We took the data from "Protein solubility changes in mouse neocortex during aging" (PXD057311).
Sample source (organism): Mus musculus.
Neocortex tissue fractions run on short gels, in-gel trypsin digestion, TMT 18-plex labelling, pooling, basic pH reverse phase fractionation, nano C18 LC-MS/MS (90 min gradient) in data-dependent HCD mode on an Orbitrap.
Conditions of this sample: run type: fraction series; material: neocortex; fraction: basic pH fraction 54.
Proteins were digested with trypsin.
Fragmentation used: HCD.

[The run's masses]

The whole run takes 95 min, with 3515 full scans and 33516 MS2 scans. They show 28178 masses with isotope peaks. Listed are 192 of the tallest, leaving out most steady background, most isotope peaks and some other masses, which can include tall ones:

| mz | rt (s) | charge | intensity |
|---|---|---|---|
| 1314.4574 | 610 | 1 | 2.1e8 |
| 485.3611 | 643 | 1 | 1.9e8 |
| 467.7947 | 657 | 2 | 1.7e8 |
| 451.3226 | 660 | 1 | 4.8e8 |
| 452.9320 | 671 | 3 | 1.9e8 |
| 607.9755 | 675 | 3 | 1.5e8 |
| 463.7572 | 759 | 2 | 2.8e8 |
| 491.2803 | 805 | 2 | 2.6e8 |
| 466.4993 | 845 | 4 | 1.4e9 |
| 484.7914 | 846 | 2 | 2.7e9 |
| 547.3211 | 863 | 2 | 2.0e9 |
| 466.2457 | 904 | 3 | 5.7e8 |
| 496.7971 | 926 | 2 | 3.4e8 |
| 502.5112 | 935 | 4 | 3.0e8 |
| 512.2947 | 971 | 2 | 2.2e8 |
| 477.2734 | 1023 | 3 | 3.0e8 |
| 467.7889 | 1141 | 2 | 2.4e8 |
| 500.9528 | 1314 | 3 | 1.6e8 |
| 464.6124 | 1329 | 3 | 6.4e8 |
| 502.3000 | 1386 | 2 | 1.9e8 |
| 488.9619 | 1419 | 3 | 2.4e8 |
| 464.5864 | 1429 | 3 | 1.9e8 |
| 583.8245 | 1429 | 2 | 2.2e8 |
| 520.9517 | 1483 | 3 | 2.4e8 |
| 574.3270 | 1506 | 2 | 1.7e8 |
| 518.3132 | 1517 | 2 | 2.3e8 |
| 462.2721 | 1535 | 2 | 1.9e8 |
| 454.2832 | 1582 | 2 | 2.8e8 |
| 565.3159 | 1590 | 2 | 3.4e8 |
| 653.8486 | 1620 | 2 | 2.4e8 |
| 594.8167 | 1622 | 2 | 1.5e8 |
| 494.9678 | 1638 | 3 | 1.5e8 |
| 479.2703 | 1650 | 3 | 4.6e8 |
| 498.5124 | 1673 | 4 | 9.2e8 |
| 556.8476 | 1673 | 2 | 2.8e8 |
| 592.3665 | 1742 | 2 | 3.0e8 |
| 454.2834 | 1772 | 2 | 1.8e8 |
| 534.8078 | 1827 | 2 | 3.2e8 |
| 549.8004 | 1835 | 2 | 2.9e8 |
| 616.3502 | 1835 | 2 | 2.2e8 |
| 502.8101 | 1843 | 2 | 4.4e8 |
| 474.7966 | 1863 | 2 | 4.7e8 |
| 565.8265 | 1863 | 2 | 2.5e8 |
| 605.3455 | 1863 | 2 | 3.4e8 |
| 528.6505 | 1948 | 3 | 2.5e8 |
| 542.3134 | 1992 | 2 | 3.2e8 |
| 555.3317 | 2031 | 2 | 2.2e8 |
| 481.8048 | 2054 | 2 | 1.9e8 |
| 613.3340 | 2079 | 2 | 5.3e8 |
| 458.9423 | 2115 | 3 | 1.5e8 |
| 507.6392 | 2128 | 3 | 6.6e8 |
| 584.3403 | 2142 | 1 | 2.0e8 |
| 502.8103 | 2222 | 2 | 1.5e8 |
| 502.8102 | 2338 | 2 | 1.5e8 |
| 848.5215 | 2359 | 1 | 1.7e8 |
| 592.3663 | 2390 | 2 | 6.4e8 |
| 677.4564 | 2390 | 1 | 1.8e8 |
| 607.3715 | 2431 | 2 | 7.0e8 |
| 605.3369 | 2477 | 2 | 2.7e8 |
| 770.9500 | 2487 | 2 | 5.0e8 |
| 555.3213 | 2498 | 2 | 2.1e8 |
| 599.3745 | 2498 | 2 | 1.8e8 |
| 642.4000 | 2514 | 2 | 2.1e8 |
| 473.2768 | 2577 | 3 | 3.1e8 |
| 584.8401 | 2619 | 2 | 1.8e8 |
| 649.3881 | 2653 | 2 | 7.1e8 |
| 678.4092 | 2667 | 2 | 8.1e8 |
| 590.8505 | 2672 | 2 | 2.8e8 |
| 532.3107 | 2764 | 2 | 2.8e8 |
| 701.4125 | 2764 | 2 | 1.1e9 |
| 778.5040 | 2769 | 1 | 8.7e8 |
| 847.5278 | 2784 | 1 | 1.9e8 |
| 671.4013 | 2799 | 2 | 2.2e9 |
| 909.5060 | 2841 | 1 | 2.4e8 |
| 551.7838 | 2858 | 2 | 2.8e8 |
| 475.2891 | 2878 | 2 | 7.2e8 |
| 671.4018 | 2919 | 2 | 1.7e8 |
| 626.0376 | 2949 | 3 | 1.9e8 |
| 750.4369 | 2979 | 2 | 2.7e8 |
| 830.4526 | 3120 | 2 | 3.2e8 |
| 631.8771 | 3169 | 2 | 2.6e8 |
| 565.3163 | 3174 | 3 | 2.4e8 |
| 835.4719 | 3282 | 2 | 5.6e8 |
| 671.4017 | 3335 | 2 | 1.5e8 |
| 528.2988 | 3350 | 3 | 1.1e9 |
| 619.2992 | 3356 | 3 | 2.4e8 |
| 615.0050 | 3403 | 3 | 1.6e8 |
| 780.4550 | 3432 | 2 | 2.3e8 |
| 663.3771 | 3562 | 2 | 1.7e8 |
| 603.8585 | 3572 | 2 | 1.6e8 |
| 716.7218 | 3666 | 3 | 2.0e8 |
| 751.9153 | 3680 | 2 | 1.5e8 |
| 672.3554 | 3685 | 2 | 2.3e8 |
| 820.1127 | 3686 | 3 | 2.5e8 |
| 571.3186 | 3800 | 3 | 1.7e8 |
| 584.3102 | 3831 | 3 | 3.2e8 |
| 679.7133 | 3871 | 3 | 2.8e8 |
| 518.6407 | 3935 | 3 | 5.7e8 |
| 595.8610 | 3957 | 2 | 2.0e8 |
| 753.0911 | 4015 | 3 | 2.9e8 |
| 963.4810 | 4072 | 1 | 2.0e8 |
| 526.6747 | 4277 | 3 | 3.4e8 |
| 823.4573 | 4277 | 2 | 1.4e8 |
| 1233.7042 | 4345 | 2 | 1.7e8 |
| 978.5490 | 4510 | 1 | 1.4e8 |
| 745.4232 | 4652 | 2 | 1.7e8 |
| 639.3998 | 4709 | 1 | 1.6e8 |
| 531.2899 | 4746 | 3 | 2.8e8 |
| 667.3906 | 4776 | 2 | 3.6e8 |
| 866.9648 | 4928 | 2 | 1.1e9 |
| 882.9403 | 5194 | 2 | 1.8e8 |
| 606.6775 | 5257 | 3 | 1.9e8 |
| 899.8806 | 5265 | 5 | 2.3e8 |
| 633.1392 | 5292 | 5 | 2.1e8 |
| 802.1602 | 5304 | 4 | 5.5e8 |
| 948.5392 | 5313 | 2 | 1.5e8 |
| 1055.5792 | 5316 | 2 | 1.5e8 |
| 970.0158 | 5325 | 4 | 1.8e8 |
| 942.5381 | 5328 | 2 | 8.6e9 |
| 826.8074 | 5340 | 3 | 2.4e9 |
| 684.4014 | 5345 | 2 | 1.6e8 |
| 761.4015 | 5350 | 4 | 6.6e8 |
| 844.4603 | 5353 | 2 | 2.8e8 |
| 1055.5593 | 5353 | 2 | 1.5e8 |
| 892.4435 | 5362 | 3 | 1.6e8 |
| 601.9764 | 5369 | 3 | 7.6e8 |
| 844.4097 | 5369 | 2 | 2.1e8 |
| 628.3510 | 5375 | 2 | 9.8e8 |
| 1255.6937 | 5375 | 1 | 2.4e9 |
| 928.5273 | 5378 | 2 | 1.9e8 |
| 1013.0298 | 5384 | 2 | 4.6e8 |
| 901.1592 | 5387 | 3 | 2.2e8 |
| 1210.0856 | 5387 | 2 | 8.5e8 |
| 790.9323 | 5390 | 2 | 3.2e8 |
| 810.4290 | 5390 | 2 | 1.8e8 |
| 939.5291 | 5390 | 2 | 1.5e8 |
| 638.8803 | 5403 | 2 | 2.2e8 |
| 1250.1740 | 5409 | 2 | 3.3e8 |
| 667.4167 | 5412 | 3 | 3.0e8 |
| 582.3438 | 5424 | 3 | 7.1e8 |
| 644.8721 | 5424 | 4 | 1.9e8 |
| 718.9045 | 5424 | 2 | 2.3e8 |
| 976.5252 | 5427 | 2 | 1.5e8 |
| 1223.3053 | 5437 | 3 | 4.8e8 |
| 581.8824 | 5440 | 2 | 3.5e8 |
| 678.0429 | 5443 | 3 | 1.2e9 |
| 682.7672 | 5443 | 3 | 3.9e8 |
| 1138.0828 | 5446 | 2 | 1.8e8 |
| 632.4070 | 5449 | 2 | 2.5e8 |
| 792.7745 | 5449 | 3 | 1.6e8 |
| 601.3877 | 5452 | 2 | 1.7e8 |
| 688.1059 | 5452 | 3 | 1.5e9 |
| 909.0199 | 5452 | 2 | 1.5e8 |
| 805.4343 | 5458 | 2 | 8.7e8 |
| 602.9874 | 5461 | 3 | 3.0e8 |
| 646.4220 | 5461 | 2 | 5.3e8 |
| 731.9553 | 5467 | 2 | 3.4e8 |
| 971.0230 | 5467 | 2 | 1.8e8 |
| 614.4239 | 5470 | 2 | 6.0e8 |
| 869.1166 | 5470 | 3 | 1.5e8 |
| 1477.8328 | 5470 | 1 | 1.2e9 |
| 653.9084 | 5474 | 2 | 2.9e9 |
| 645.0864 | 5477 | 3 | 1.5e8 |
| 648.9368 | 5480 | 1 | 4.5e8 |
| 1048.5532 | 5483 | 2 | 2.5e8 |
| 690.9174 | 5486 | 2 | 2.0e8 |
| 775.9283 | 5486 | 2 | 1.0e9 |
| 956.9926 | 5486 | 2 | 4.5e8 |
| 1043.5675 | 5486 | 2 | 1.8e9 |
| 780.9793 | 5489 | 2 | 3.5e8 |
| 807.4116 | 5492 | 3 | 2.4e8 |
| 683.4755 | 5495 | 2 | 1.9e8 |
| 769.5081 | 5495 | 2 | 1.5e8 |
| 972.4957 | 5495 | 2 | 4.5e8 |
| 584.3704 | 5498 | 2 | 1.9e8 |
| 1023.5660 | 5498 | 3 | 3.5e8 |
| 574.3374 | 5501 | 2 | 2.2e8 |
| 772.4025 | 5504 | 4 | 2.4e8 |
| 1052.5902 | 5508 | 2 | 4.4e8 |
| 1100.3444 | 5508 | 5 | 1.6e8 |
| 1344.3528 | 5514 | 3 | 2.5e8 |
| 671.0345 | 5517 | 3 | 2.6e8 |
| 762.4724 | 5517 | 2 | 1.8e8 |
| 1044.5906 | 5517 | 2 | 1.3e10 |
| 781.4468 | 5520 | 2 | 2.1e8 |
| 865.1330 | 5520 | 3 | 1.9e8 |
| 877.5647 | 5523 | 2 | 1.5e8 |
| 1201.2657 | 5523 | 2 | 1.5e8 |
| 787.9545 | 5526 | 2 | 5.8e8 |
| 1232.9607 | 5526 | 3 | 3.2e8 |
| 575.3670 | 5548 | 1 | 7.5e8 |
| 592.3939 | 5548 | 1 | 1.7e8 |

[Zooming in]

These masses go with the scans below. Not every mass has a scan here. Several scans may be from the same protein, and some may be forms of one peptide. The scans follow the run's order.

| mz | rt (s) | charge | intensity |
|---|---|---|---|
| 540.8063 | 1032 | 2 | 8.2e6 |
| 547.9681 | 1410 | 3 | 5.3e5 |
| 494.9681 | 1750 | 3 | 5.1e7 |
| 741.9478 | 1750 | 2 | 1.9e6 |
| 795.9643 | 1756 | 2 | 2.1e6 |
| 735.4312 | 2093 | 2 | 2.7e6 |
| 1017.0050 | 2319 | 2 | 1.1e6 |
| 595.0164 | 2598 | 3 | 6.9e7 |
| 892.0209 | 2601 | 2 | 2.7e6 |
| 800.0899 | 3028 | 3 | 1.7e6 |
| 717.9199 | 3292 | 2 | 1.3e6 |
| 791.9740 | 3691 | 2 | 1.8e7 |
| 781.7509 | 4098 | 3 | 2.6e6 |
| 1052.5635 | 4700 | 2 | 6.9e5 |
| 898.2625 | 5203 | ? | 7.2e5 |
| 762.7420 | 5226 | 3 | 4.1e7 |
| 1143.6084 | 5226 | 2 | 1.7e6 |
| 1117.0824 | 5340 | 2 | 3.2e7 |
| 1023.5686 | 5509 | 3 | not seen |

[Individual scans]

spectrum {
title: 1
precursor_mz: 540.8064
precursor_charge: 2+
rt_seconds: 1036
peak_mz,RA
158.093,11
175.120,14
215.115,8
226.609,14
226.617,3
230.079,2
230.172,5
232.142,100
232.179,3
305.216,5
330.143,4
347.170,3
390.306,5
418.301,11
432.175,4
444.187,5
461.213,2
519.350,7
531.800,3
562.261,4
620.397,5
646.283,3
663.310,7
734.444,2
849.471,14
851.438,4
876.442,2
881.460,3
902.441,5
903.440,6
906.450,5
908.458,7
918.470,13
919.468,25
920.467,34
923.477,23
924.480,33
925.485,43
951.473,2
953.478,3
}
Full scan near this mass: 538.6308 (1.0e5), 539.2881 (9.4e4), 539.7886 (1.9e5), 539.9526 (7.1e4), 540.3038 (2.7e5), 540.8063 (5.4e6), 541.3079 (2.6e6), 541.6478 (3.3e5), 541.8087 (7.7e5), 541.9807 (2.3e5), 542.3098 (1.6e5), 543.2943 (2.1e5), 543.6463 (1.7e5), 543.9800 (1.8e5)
Call: [TMTpro]-ITTNDGR (confidence 0.99)
Source protein: Deubiquitinating protein VCPIP1 (Vcpip1, Q8CDG3)
Peak identities: 175.120 = y1+ | 232.142 = y2+ | 347.170 = y3+ | 461.213 = y4+ | 562.261 = y5+ | 663.310 = y6+ | 418.301 = b1+ | 519.350 = b2+ | 620.397 = b3+ | 734.444 = b4+ | 849.471 = b5+ | 158.093 = y1-NH3+ | 215.115 = y2-NH3+ | 330.143 = y3-NH3+ | 444.187 = y4-NH3+ | 646.283 = y6-NH3+ | 390.306 = a1+ | 531.800 = p-H2O++ | 230.079 = internal ND | 432.175 = internal TTND | 305.216 = tag ion

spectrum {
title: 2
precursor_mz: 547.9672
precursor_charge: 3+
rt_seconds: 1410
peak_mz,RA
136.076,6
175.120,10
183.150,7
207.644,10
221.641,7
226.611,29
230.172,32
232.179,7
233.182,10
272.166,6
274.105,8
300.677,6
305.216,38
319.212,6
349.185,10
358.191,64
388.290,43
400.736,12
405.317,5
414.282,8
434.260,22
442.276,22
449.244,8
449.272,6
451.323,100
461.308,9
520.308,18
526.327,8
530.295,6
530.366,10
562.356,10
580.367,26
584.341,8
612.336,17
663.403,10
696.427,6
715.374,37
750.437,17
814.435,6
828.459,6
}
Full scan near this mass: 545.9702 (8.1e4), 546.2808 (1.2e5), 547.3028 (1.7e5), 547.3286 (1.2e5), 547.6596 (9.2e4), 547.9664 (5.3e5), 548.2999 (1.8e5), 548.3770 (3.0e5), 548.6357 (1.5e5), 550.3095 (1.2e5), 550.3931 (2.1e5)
Call: [TMTpro]-HTGDISM[Oxidation]EK[TMTpro] (confidence 0.99)
Source protein: Serine/threonine-protein kinase N1 (Pkn1, P70268)
Peak identities: 451.323 = y1+ | 580.367 = y2+ | 814.435 = y4+ | 442.276 = b1+ | 221.641 = b1++ | 272.166 = b2++ | 300.677 = b3++ | 715.374 = b4+ | 358.191 = b4++ | 828.459 = b5+ | 562.356 = y2-H2O+ | 663.403 = y3-CH4SO+ | 750.437 = y4-CH4SO+ | 349.185 = b4-H2O++ | 449.244 = b6-H2O++ | 414.282 = a1+ | 274.105 = internal TGD | 305.216 = tag ion

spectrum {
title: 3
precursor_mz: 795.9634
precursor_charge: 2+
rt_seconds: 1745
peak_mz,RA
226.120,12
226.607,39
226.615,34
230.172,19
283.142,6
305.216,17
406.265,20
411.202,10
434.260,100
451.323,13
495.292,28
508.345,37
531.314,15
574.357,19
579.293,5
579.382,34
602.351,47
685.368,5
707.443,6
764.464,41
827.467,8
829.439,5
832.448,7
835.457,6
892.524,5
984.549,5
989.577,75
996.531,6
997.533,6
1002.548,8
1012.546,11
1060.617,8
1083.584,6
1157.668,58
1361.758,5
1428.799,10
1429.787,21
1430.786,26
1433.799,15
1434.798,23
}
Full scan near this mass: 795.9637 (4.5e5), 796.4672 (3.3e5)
Call: [TMTpro]-EPAPQGQAGK[TMTpro] (confidence 0.99)
Source protein: ATP-binding cassette sub-family C member 8 (Abcc8, B2RUS7)
Peak identities: 451.323 = y1+ | 508.345 = y2+ | 579.382 = y3+ | 707.443 = y4+ | 764.464 = y5+ | 892.524 = y6+ | 989.577 = y7+ | 495.292 = y7++ | 1060.617 = y8+ | 1157.668 = y9+ | 434.260 = b1+ | 531.314 = b2+ | 602.351 = b3+ | 827.467 = b5+ | 1012.546 = b7+ | 1083.584 = b8+ | 406.265 = a1+ | 574.357 = a3+ | 984.549 = a7+ | 226.120 = internal PQ | 283.142 = internal PQG | 411.202 = internal PQGQ | 579.293 = internal PAPQGQ | 305.216 = tag ion

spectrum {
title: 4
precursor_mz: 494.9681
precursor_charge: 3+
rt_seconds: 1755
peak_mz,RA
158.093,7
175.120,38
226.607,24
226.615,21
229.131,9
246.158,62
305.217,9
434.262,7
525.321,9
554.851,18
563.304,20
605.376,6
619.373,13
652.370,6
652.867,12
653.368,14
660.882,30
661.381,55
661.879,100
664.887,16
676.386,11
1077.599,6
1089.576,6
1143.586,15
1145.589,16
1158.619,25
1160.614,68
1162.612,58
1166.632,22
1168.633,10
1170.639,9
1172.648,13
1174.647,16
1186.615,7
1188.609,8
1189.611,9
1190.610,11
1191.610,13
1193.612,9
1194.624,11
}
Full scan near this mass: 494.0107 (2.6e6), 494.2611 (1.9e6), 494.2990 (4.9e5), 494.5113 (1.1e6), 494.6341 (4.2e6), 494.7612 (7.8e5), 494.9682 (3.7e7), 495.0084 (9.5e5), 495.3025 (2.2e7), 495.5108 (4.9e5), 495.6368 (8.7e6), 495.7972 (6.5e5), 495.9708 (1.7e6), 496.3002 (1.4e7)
Call: [TMTpro]-EELK[TMTpro]EAR (confidence 0.90); alternatively [TMTpro]-EEIK[TMTpro]EAR (confidence 0.10)
I/L variants: identical fragment masses.
Source protein: Lamin-B2 (Lmnb2, P21619) (or a close relative)
Peak identities under the best match: 175.120 = y1+ | 246.158 = y2+ | 525.321 = y6++ | 434.262 = b1+ | 563.304 = b2+ | 676.386 = b3+ | 554.851 = b4++ | 619.373 = b5++ | 158.093 = y1-NH3+ | 229.131 = y2-NH3+ | 305.217 = tag ion

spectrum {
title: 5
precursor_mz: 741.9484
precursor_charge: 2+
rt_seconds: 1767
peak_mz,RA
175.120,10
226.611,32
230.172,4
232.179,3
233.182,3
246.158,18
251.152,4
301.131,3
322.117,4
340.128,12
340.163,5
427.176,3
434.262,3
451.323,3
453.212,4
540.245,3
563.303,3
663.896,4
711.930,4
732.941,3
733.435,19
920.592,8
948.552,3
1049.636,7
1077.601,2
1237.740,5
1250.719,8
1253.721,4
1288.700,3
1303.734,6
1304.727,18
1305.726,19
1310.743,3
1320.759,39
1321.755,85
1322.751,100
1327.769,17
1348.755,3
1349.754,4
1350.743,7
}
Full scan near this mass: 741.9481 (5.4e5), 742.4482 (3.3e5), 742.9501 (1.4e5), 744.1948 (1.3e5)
The same neutral mass as scan 4, at another charge and at about the same time. Recurring here: that scan's b1+, b2+, y1+ and y2+.
Call: [TMTpro]-EELK[TMTpro]EAR (confidence 0.85); alternatively [TMTpro]-EEIK[TMTpro]EAR (confidence 0.10)
I/L variants: identical fragment masses.
Source protein: Lamin-B2 (Lmnb2, P21619) (or a close relative)
Peak identities under the best match: 175.120 = y1+ | 246.158 = y2+ | 920.592 = y5+ | 1049.636 = y6+ | 434.262 = b1+ | 563.303 = b2+ | 1237.740 = b5+ | 732.941 = p-H2O++ | 733.435 = p-NH3++

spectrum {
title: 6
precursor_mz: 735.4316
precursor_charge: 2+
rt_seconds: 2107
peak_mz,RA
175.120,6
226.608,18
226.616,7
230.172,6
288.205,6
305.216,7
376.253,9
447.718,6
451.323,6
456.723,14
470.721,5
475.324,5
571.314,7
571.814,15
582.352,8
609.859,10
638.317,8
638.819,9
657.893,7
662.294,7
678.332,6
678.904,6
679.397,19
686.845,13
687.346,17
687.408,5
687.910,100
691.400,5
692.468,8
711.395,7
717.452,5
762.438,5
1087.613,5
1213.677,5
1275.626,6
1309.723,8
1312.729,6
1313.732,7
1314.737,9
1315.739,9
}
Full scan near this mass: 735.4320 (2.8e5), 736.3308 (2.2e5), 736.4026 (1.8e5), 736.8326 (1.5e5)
Call: [TMTpro]-AVSEAQEK[TMTpro] (confidence 0.90)
Source protein: Serine/threonine-protein kinase N1 (Pkn1, P70268)
Peak identities: 451.323 = y1+ | 376.253 = b1+ | 475.324 = b2+ | 691.400 = b4+ | 762.438 = b5+ | 305.216 = tag ion

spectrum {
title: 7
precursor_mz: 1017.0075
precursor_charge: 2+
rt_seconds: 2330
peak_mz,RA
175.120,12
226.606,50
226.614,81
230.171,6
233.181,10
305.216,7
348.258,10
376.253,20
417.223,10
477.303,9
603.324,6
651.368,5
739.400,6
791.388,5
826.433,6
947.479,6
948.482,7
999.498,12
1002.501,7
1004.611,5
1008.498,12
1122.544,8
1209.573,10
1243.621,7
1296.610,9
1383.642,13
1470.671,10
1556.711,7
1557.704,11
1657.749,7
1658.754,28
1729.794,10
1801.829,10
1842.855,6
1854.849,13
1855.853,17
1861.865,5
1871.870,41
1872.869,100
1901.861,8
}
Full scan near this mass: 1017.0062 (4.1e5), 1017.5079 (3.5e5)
Call: [TMTpro]-ATSSSSSSSGVGMSVGQGR (confidence 0.99)
Source protein: Lamin-B2 (Lmnb2, P21619)
Peak identities: 175.120 = y1+ | 417.223 = y4+ | 603.324 = y6+ | 791.388 = y8+ | 947.479 = y10+ | 1556.711 = y17+ | 1657.749 = y18+ | 376.253 = b1+ | 477.303 = b2+ | 651.368 = b4+ | 999.498 = b8+ | 348.258 = a1+ | 1008.498 = p-NH3++ | 305.216 = tag ion | 948.482 = y10+ isotope | 1557.704 = y17+ isotope

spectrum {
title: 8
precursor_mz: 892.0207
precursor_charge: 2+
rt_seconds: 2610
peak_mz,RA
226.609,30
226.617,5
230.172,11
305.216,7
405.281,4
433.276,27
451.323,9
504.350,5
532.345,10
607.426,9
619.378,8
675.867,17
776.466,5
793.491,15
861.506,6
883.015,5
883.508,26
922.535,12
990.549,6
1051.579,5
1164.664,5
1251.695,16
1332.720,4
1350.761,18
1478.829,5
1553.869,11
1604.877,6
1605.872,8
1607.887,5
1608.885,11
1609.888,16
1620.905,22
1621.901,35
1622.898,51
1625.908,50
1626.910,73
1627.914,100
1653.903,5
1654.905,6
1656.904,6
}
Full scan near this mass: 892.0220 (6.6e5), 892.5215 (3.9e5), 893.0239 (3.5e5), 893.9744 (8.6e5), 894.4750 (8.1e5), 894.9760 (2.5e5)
Call: [TMTpro]-QVSIEEGERK[TMTpro] (confidence 0.99)
Source protein: Ras-related protein Rab-6A (Rab6a, P35279)
Peak identities: 451.323 = y1+ | 607.426 = y2+ | 793.491 = y4+ | 922.535 = y5+ | 1051.579 = y6+ | 1164.664 = y7+ | 1251.695 = y8+ | 1350.761 = y9+ | 433.276 = b1+ | 532.345 = b2+ | 619.378 = b3+ | 861.506 = b5+ | 990.549 = b6+ | 1332.720 = b9+ | 776.466 = y4-NH3+ | 405.281 = a1+ | 504.350 = a2+ | 883.015 = p-H2O++ | 883.508 = p-NH3++ | 305.216 = tag ion

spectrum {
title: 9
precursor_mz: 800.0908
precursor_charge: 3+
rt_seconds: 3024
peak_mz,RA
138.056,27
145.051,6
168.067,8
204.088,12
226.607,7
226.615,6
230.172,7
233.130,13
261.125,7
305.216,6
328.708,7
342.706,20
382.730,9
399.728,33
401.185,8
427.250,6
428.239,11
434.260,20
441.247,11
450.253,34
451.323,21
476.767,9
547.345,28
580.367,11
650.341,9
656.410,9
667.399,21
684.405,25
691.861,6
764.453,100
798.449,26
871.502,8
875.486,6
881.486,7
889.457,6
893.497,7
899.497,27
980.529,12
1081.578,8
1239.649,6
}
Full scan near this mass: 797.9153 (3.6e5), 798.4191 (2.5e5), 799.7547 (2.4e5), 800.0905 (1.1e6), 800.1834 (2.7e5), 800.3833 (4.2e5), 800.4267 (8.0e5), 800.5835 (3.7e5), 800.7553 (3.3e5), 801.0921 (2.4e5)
Call: [TMTpro]-ELHNTPYGTTSEPSEK[TMTpro] (confidence 0.99)
Source protein: BTB/POZ domain-containing protein KCTD5 (Kctd5, Q8VC57)
Peak identities: 451.323 = y1+ | 580.367 = y2+ | 667.399 = y3+ | 764.453 = y4+ | 382.730 = y4++ | 893.497 = y5+ | 980.529 = y6+ | 1081.578 = y7+ | 1239.649 = y9+ | 434.260 = b1+ | 547.345 = b2+ | 684.405 = b3+ | 342.706 = b3++ | 798.449 = b4+ | 399.728 = b4++ | 899.497 = b5+ | 450.253 = b5++ | 875.486 = y5-H2O+ | 881.486 = b5-H2O+ | 441.247 = b5-H2O++ | 650.341 = b9-H2O++ | 656.410 = a3+ | 871.502 = a5+ | 233.130 = internal PY-CO | 261.125 = internal PY | 305.216 = tag ion

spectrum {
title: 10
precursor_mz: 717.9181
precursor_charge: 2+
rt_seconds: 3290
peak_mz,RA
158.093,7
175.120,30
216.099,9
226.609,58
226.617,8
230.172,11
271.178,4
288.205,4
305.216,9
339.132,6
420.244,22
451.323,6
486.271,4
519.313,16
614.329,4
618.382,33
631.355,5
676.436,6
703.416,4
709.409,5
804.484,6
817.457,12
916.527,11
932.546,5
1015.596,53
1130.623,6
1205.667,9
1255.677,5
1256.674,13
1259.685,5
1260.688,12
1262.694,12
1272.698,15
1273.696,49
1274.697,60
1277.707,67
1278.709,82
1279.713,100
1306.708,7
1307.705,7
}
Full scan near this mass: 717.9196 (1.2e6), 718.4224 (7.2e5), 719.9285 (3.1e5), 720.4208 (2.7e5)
Call: [TMTpro]-DVVVSQSQLR (confidence 0.99)
Source protein: Cytosolic 5'-nucleotidase 1A (Nt5c1a, A3KFX0)
Peak identities: 175.120 = y1+ | 288.205 = y2+ | 631.355 = y5+ | 817.457 = y7+ | 916.527 = y8+ | 1015.596 = y9+ | 420.244 = b1+ | 519.313 = b2+ | 618.382 = b3+ | 804.484 = b5+ | 932.546 = b6+ | 158.093 = y1-NH3+ | 271.178 = y2-NH3+ | 486.271 = y4-NH3+ | 614.329 = y5-NH3+ | 709.409 = p-NH3++ | 305.216 = tag ion

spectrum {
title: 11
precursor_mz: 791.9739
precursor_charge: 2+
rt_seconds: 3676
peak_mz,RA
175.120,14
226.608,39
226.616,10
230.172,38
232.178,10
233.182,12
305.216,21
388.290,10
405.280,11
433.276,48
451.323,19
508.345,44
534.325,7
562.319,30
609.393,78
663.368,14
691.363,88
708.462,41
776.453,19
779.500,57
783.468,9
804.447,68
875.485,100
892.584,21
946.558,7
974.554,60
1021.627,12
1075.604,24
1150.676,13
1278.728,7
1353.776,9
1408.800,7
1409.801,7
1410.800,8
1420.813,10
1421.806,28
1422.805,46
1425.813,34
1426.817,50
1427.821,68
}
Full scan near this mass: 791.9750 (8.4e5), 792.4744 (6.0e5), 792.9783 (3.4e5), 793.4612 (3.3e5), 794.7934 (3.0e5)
Call: [TMTpro]-QEEIAVTGK[TMTpro] (confidence 0.99)
Source protein: Deubiquitinating protein VCPIP1 (Vcpip1, Q8CDG3)
Peak identities: 451.323 = y1+ | 508.345 = y2+ | 609.393 = y3+ | 708.462 = y4+ | 779.500 = y5+ | 892.584 = y6+ | 1021.627 = y7+ | 1150.676 = y8+ | 433.276 = b1+ | 562.319 = b2+ | 691.363 = b3+ | 804.447 = b4+ | 875.485 = b5+ | 974.554 = b6+ | 1075.604 = b7+ | 405.280 = a1+ | 534.325 = a2+ | 663.368 = a3+ | 776.453 = a4+ | 946.558 = a6+ | 305.216 = tag ion

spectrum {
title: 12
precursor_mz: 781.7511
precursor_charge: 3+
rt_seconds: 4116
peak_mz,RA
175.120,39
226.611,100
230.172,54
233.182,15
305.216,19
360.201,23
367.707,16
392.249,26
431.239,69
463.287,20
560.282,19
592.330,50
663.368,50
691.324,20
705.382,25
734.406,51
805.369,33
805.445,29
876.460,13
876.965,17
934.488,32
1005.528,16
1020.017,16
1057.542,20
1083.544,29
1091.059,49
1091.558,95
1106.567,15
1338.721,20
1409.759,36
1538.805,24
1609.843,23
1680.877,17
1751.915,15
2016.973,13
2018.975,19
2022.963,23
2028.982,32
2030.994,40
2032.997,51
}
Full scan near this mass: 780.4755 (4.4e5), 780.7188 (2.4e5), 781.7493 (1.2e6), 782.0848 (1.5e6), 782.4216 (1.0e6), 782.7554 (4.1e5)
Call: [TMTpro]-SAEAAAEATK[TMTpro]NMEAGAGR (confidence 0.99)
Source protein: Triokinase/FMN cyclase (Tkfc, Q8VC30)
Peak identities: 175.120 = y1+ | 360.201 = y4+ | 431.239 = y5+ | 560.282 = y6+ | 691.324 = y7+ | 805.369 = y8+ | 1338.721 = y10+ | 1409.759 = y11+ | 705.382 = y11++ | 1538.805 = y12+ | 1609.843 = y13+ | 1680.877 = y14+ | 1751.915 = y15+ | 876.460 = y15++ | 392.249 = b1+ | 463.287 = b2+ | 592.330 = b3+ | 663.368 = b4+ | 734.406 = b5+ | 805.445 = b6+ | 934.488 = b7+ | 1005.528 = b8+ | 1106.567 = b9+ | 305.216 = tag ion | 876.965 = y15++ isotope

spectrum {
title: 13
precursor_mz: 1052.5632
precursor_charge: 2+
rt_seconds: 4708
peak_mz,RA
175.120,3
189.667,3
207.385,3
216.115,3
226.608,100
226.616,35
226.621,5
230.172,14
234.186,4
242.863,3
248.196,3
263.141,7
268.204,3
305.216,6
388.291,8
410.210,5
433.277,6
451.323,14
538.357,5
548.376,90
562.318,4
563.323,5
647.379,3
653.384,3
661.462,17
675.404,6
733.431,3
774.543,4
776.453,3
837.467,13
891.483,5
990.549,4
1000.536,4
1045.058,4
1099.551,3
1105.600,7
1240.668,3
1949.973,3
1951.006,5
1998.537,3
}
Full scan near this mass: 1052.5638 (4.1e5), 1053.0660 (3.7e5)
Call: [TMTpro]-QELTDVNYPSDK[TMTpro]S (confidence 0.90)
Source protein: NAD-dependent protein deacetylase sirtuin-1 (Sirt1, Q923E4)
Peak identities: 538.357 = y2+ | 653.384 = y3+ | 837.467 = y5+ | 1000.536 = y6+ | 433.277 = b1+ | 562.318 = b2+ | 675.404 = b3+ | 776.453 = b4+ | 891.483 = b5+ | 990.549 = b6+ | 305.216 = tag ion

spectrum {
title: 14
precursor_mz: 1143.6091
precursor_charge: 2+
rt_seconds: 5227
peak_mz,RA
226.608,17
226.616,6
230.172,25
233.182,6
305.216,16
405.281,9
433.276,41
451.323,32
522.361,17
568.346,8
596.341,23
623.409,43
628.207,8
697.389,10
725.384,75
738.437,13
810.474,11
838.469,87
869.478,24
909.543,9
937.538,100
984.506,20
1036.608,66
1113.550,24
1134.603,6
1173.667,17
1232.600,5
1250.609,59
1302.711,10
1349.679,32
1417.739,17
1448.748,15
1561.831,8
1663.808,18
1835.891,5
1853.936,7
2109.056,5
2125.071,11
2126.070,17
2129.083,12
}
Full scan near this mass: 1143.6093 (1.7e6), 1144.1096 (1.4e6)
Call: [TMTpro]-QYELVVHEDMDTAK[TMTpro] (confidence 0.99)
Source protein: NADPH--cytochrome P450 reductase (Por, P37040)
Peak identities: 451.323 = y1+ | 522.361 = y2+ | 623.409 = y3+ | 738.437 = y4+ | 869.478 = y5+ | 984.506 = y6+ | 1113.550 = y7+ | 1250.609 = y8+ | 1349.679 = y9+ | 1448.748 = y10+ | 1561.831 = y11+ | 1853.936 = y13+ | 433.276 = b1+ | 596.341 = b2+ | 725.384 = b3+ | 838.469 = b4+ | 937.538 = b5+ | 1036.608 = b6+ | 1173.667 = b7+ | 1302.711 = b8+ | 1417.739 = b9+ | 1663.808 = b11+ | 1835.891 = b13+ | 1232.600 = y8-H2O+ | 405.281 = a1+ | 568.346 = a2+ | 697.389 = a3+ | 810.474 = a4+ | 909.543 = a5+ | 1134.603 = p-H2O++ | 305.216 = tag ion

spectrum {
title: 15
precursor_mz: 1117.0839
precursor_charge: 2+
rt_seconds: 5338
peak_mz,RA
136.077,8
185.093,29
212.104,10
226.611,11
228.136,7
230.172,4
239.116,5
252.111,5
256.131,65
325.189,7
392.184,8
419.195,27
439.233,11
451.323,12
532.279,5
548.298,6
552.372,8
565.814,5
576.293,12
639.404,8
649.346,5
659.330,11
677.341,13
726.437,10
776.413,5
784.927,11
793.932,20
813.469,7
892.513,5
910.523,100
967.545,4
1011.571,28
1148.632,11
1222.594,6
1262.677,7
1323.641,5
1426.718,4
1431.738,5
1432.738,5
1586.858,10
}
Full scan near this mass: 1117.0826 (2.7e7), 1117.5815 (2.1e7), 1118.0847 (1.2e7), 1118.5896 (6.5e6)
Call: [Acetyl]-AAAYLDPNLNHTPSSSTK[TMTpro] (confidence 0.99)
Source protein: Focal adhesion kinase 1 (Ptk2, P34152)
Peak identities: 451.323 = y1+ | 552.372 = y2+ | 639.404 = y3+ | 726.437 = y4+ | 813.469 = y5+ | 910.523 = y6+ | 1011.571 = y7+ | 1148.632 = y8+ | 1262.677 = y9+ | 1586.858 = y12+ | 793.932 = y12++ | 185.093 = b2+ | 256.131 = b3+ | 419.195 = b4+ | 532.279 = b5+ | 1222.594 = b11+ | 1323.641 = b12+ | 892.513 = y6-H2O+ | 784.927 = y12-H2O++ | 228.136 = a3+ | 212.104 = internal PN | 239.116 = internal HT | 252.111 = internal NH | 325.189 = internal PNL | 392.184 = internal YLD | 439.233 = internal PNLN | 576.293 = internal PNLNH | 677.341 = internal PNLNHT | 136.077 = Y immonium

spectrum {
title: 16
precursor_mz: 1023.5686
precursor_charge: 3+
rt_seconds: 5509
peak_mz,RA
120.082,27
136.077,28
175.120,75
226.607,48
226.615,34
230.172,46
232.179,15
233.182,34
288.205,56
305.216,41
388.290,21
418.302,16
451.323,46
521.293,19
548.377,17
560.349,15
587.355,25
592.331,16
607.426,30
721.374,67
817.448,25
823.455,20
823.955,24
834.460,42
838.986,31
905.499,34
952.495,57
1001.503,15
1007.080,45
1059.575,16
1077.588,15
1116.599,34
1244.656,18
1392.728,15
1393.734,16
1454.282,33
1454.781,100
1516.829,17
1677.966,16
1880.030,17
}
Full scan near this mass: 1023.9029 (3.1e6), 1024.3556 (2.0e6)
Call: [TMTpro]-SEAELATALSDK[TMTpro]QGLETEVAELR (confidence 0.99)
Source protein: Lamin-B2 (Lmnb2, P21619)
Peak identities: 175.120 = y1+ | 288.205 = y2+ | 587.355 = y5+ | 817.448 = y7+ | 1059.575 = y9+ | 1116.599 = y10+ | 1244.656 = y11+ | 838.986 = y12++ | 521.293 = b2+ | 592.331 = b3+ | 721.374 = b4+ | 834.460 = b5+ | 905.499 = b6+ | 1077.588 = b8+ | 1392.728 = b11+ | 305.216 = tag ion | 1393.734 = b11+ isotope

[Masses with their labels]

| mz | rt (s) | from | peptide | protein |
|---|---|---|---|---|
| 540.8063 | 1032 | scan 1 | [TMTpro]-ITTNDGR | Vcpip1 |
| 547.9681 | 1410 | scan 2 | [TMTpro]-HTGDISM[Oxidation]EK[TMTpro] | Pkn1 |
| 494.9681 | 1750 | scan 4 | [TMTpro]-EELK[TMTpro]EAR | Lmnb2 (or a close relative) |
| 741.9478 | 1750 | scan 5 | [TMTpro]-EELK[TMTpro]EAR | Lmnb2 (or a close relative) |
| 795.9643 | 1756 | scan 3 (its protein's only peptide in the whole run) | [TMTpro]-EPAPQGQAGK[TMTpro] | Abcc8 (rests on one peptide) |
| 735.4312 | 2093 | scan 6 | [TMTpro]-AVSEAQEK[TMTpro] | Pkn1 |
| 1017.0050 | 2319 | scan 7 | [TMTpro]-ATSSSSSSSGVGMSVGQGR | Lmnb2 |
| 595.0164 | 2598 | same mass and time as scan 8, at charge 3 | [TMTpro]-QVSIEEGERK[TMTpro] | Rab6a |
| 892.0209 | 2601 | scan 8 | [TMTpro]-QVSIEEGERK[TMTpro] | Rab6a |
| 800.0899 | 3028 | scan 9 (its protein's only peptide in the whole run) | [TMTpro]-ELHNTPYGTTSEPSEK[TMTpro] | Kctd5 (rests on one peptide) |
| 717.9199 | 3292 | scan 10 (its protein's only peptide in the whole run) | [TMTpro]-DVVVSQSQLR | Nt5c1a (rests on one peptide) |
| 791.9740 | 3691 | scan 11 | [TMTpro]-QEEIAVTGK[TMTpro] | Vcpip1 |
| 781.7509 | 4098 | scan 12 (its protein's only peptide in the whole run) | [TMTpro]-SAEAAAEATK[TMTpro]NMEAGAGR | Tkfc (rests on one peptide) |
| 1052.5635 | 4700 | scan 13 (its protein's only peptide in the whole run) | [TMTpro]-QELTDVNYPSDK[TMTpro]S | Sirt1 (rests on one peptide) |
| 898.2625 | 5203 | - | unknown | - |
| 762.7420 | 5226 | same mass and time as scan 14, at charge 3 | [TMTpro]-QYELVVHEDMDTAK[TMTpro] | Por |
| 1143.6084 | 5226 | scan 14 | [TMTpro]-QYELVVHEDMDTAK[TMTpro] | Por |
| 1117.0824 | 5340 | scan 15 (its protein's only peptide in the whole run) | [Acetyl]-AAAYLDPNLNHTPSSSTK[TMTpro] | Ptk2 (rests on one peptide) |
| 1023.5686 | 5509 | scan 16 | [TMTpro]-SEAELATALSDK[TMTpro]QGLETEVAELR | Lmnb2 |

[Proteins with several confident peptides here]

- Scans 1 and 11: 2 peptides of Deubiquitinating protein VCPIP1 (Vcpip1, Q8CDG3). These scans cover residues 778-784 and 870-878 of its 1220 residues.
- Scans 2 and 6: 2 peptides of Serine/threonine-protein kinase N1 (Pkn1, P70268). These scans cover residues 252-259 and 547-555 of its 946 residues.
- Scans 4, 5, 7 and 16: 3 peptides of Lamin-B2 (Lmnb2, P21619). These scans cover residues 137-159, 283-289 and 395-413 of its 596 residues. 1 of the peptides could also come from a close relative.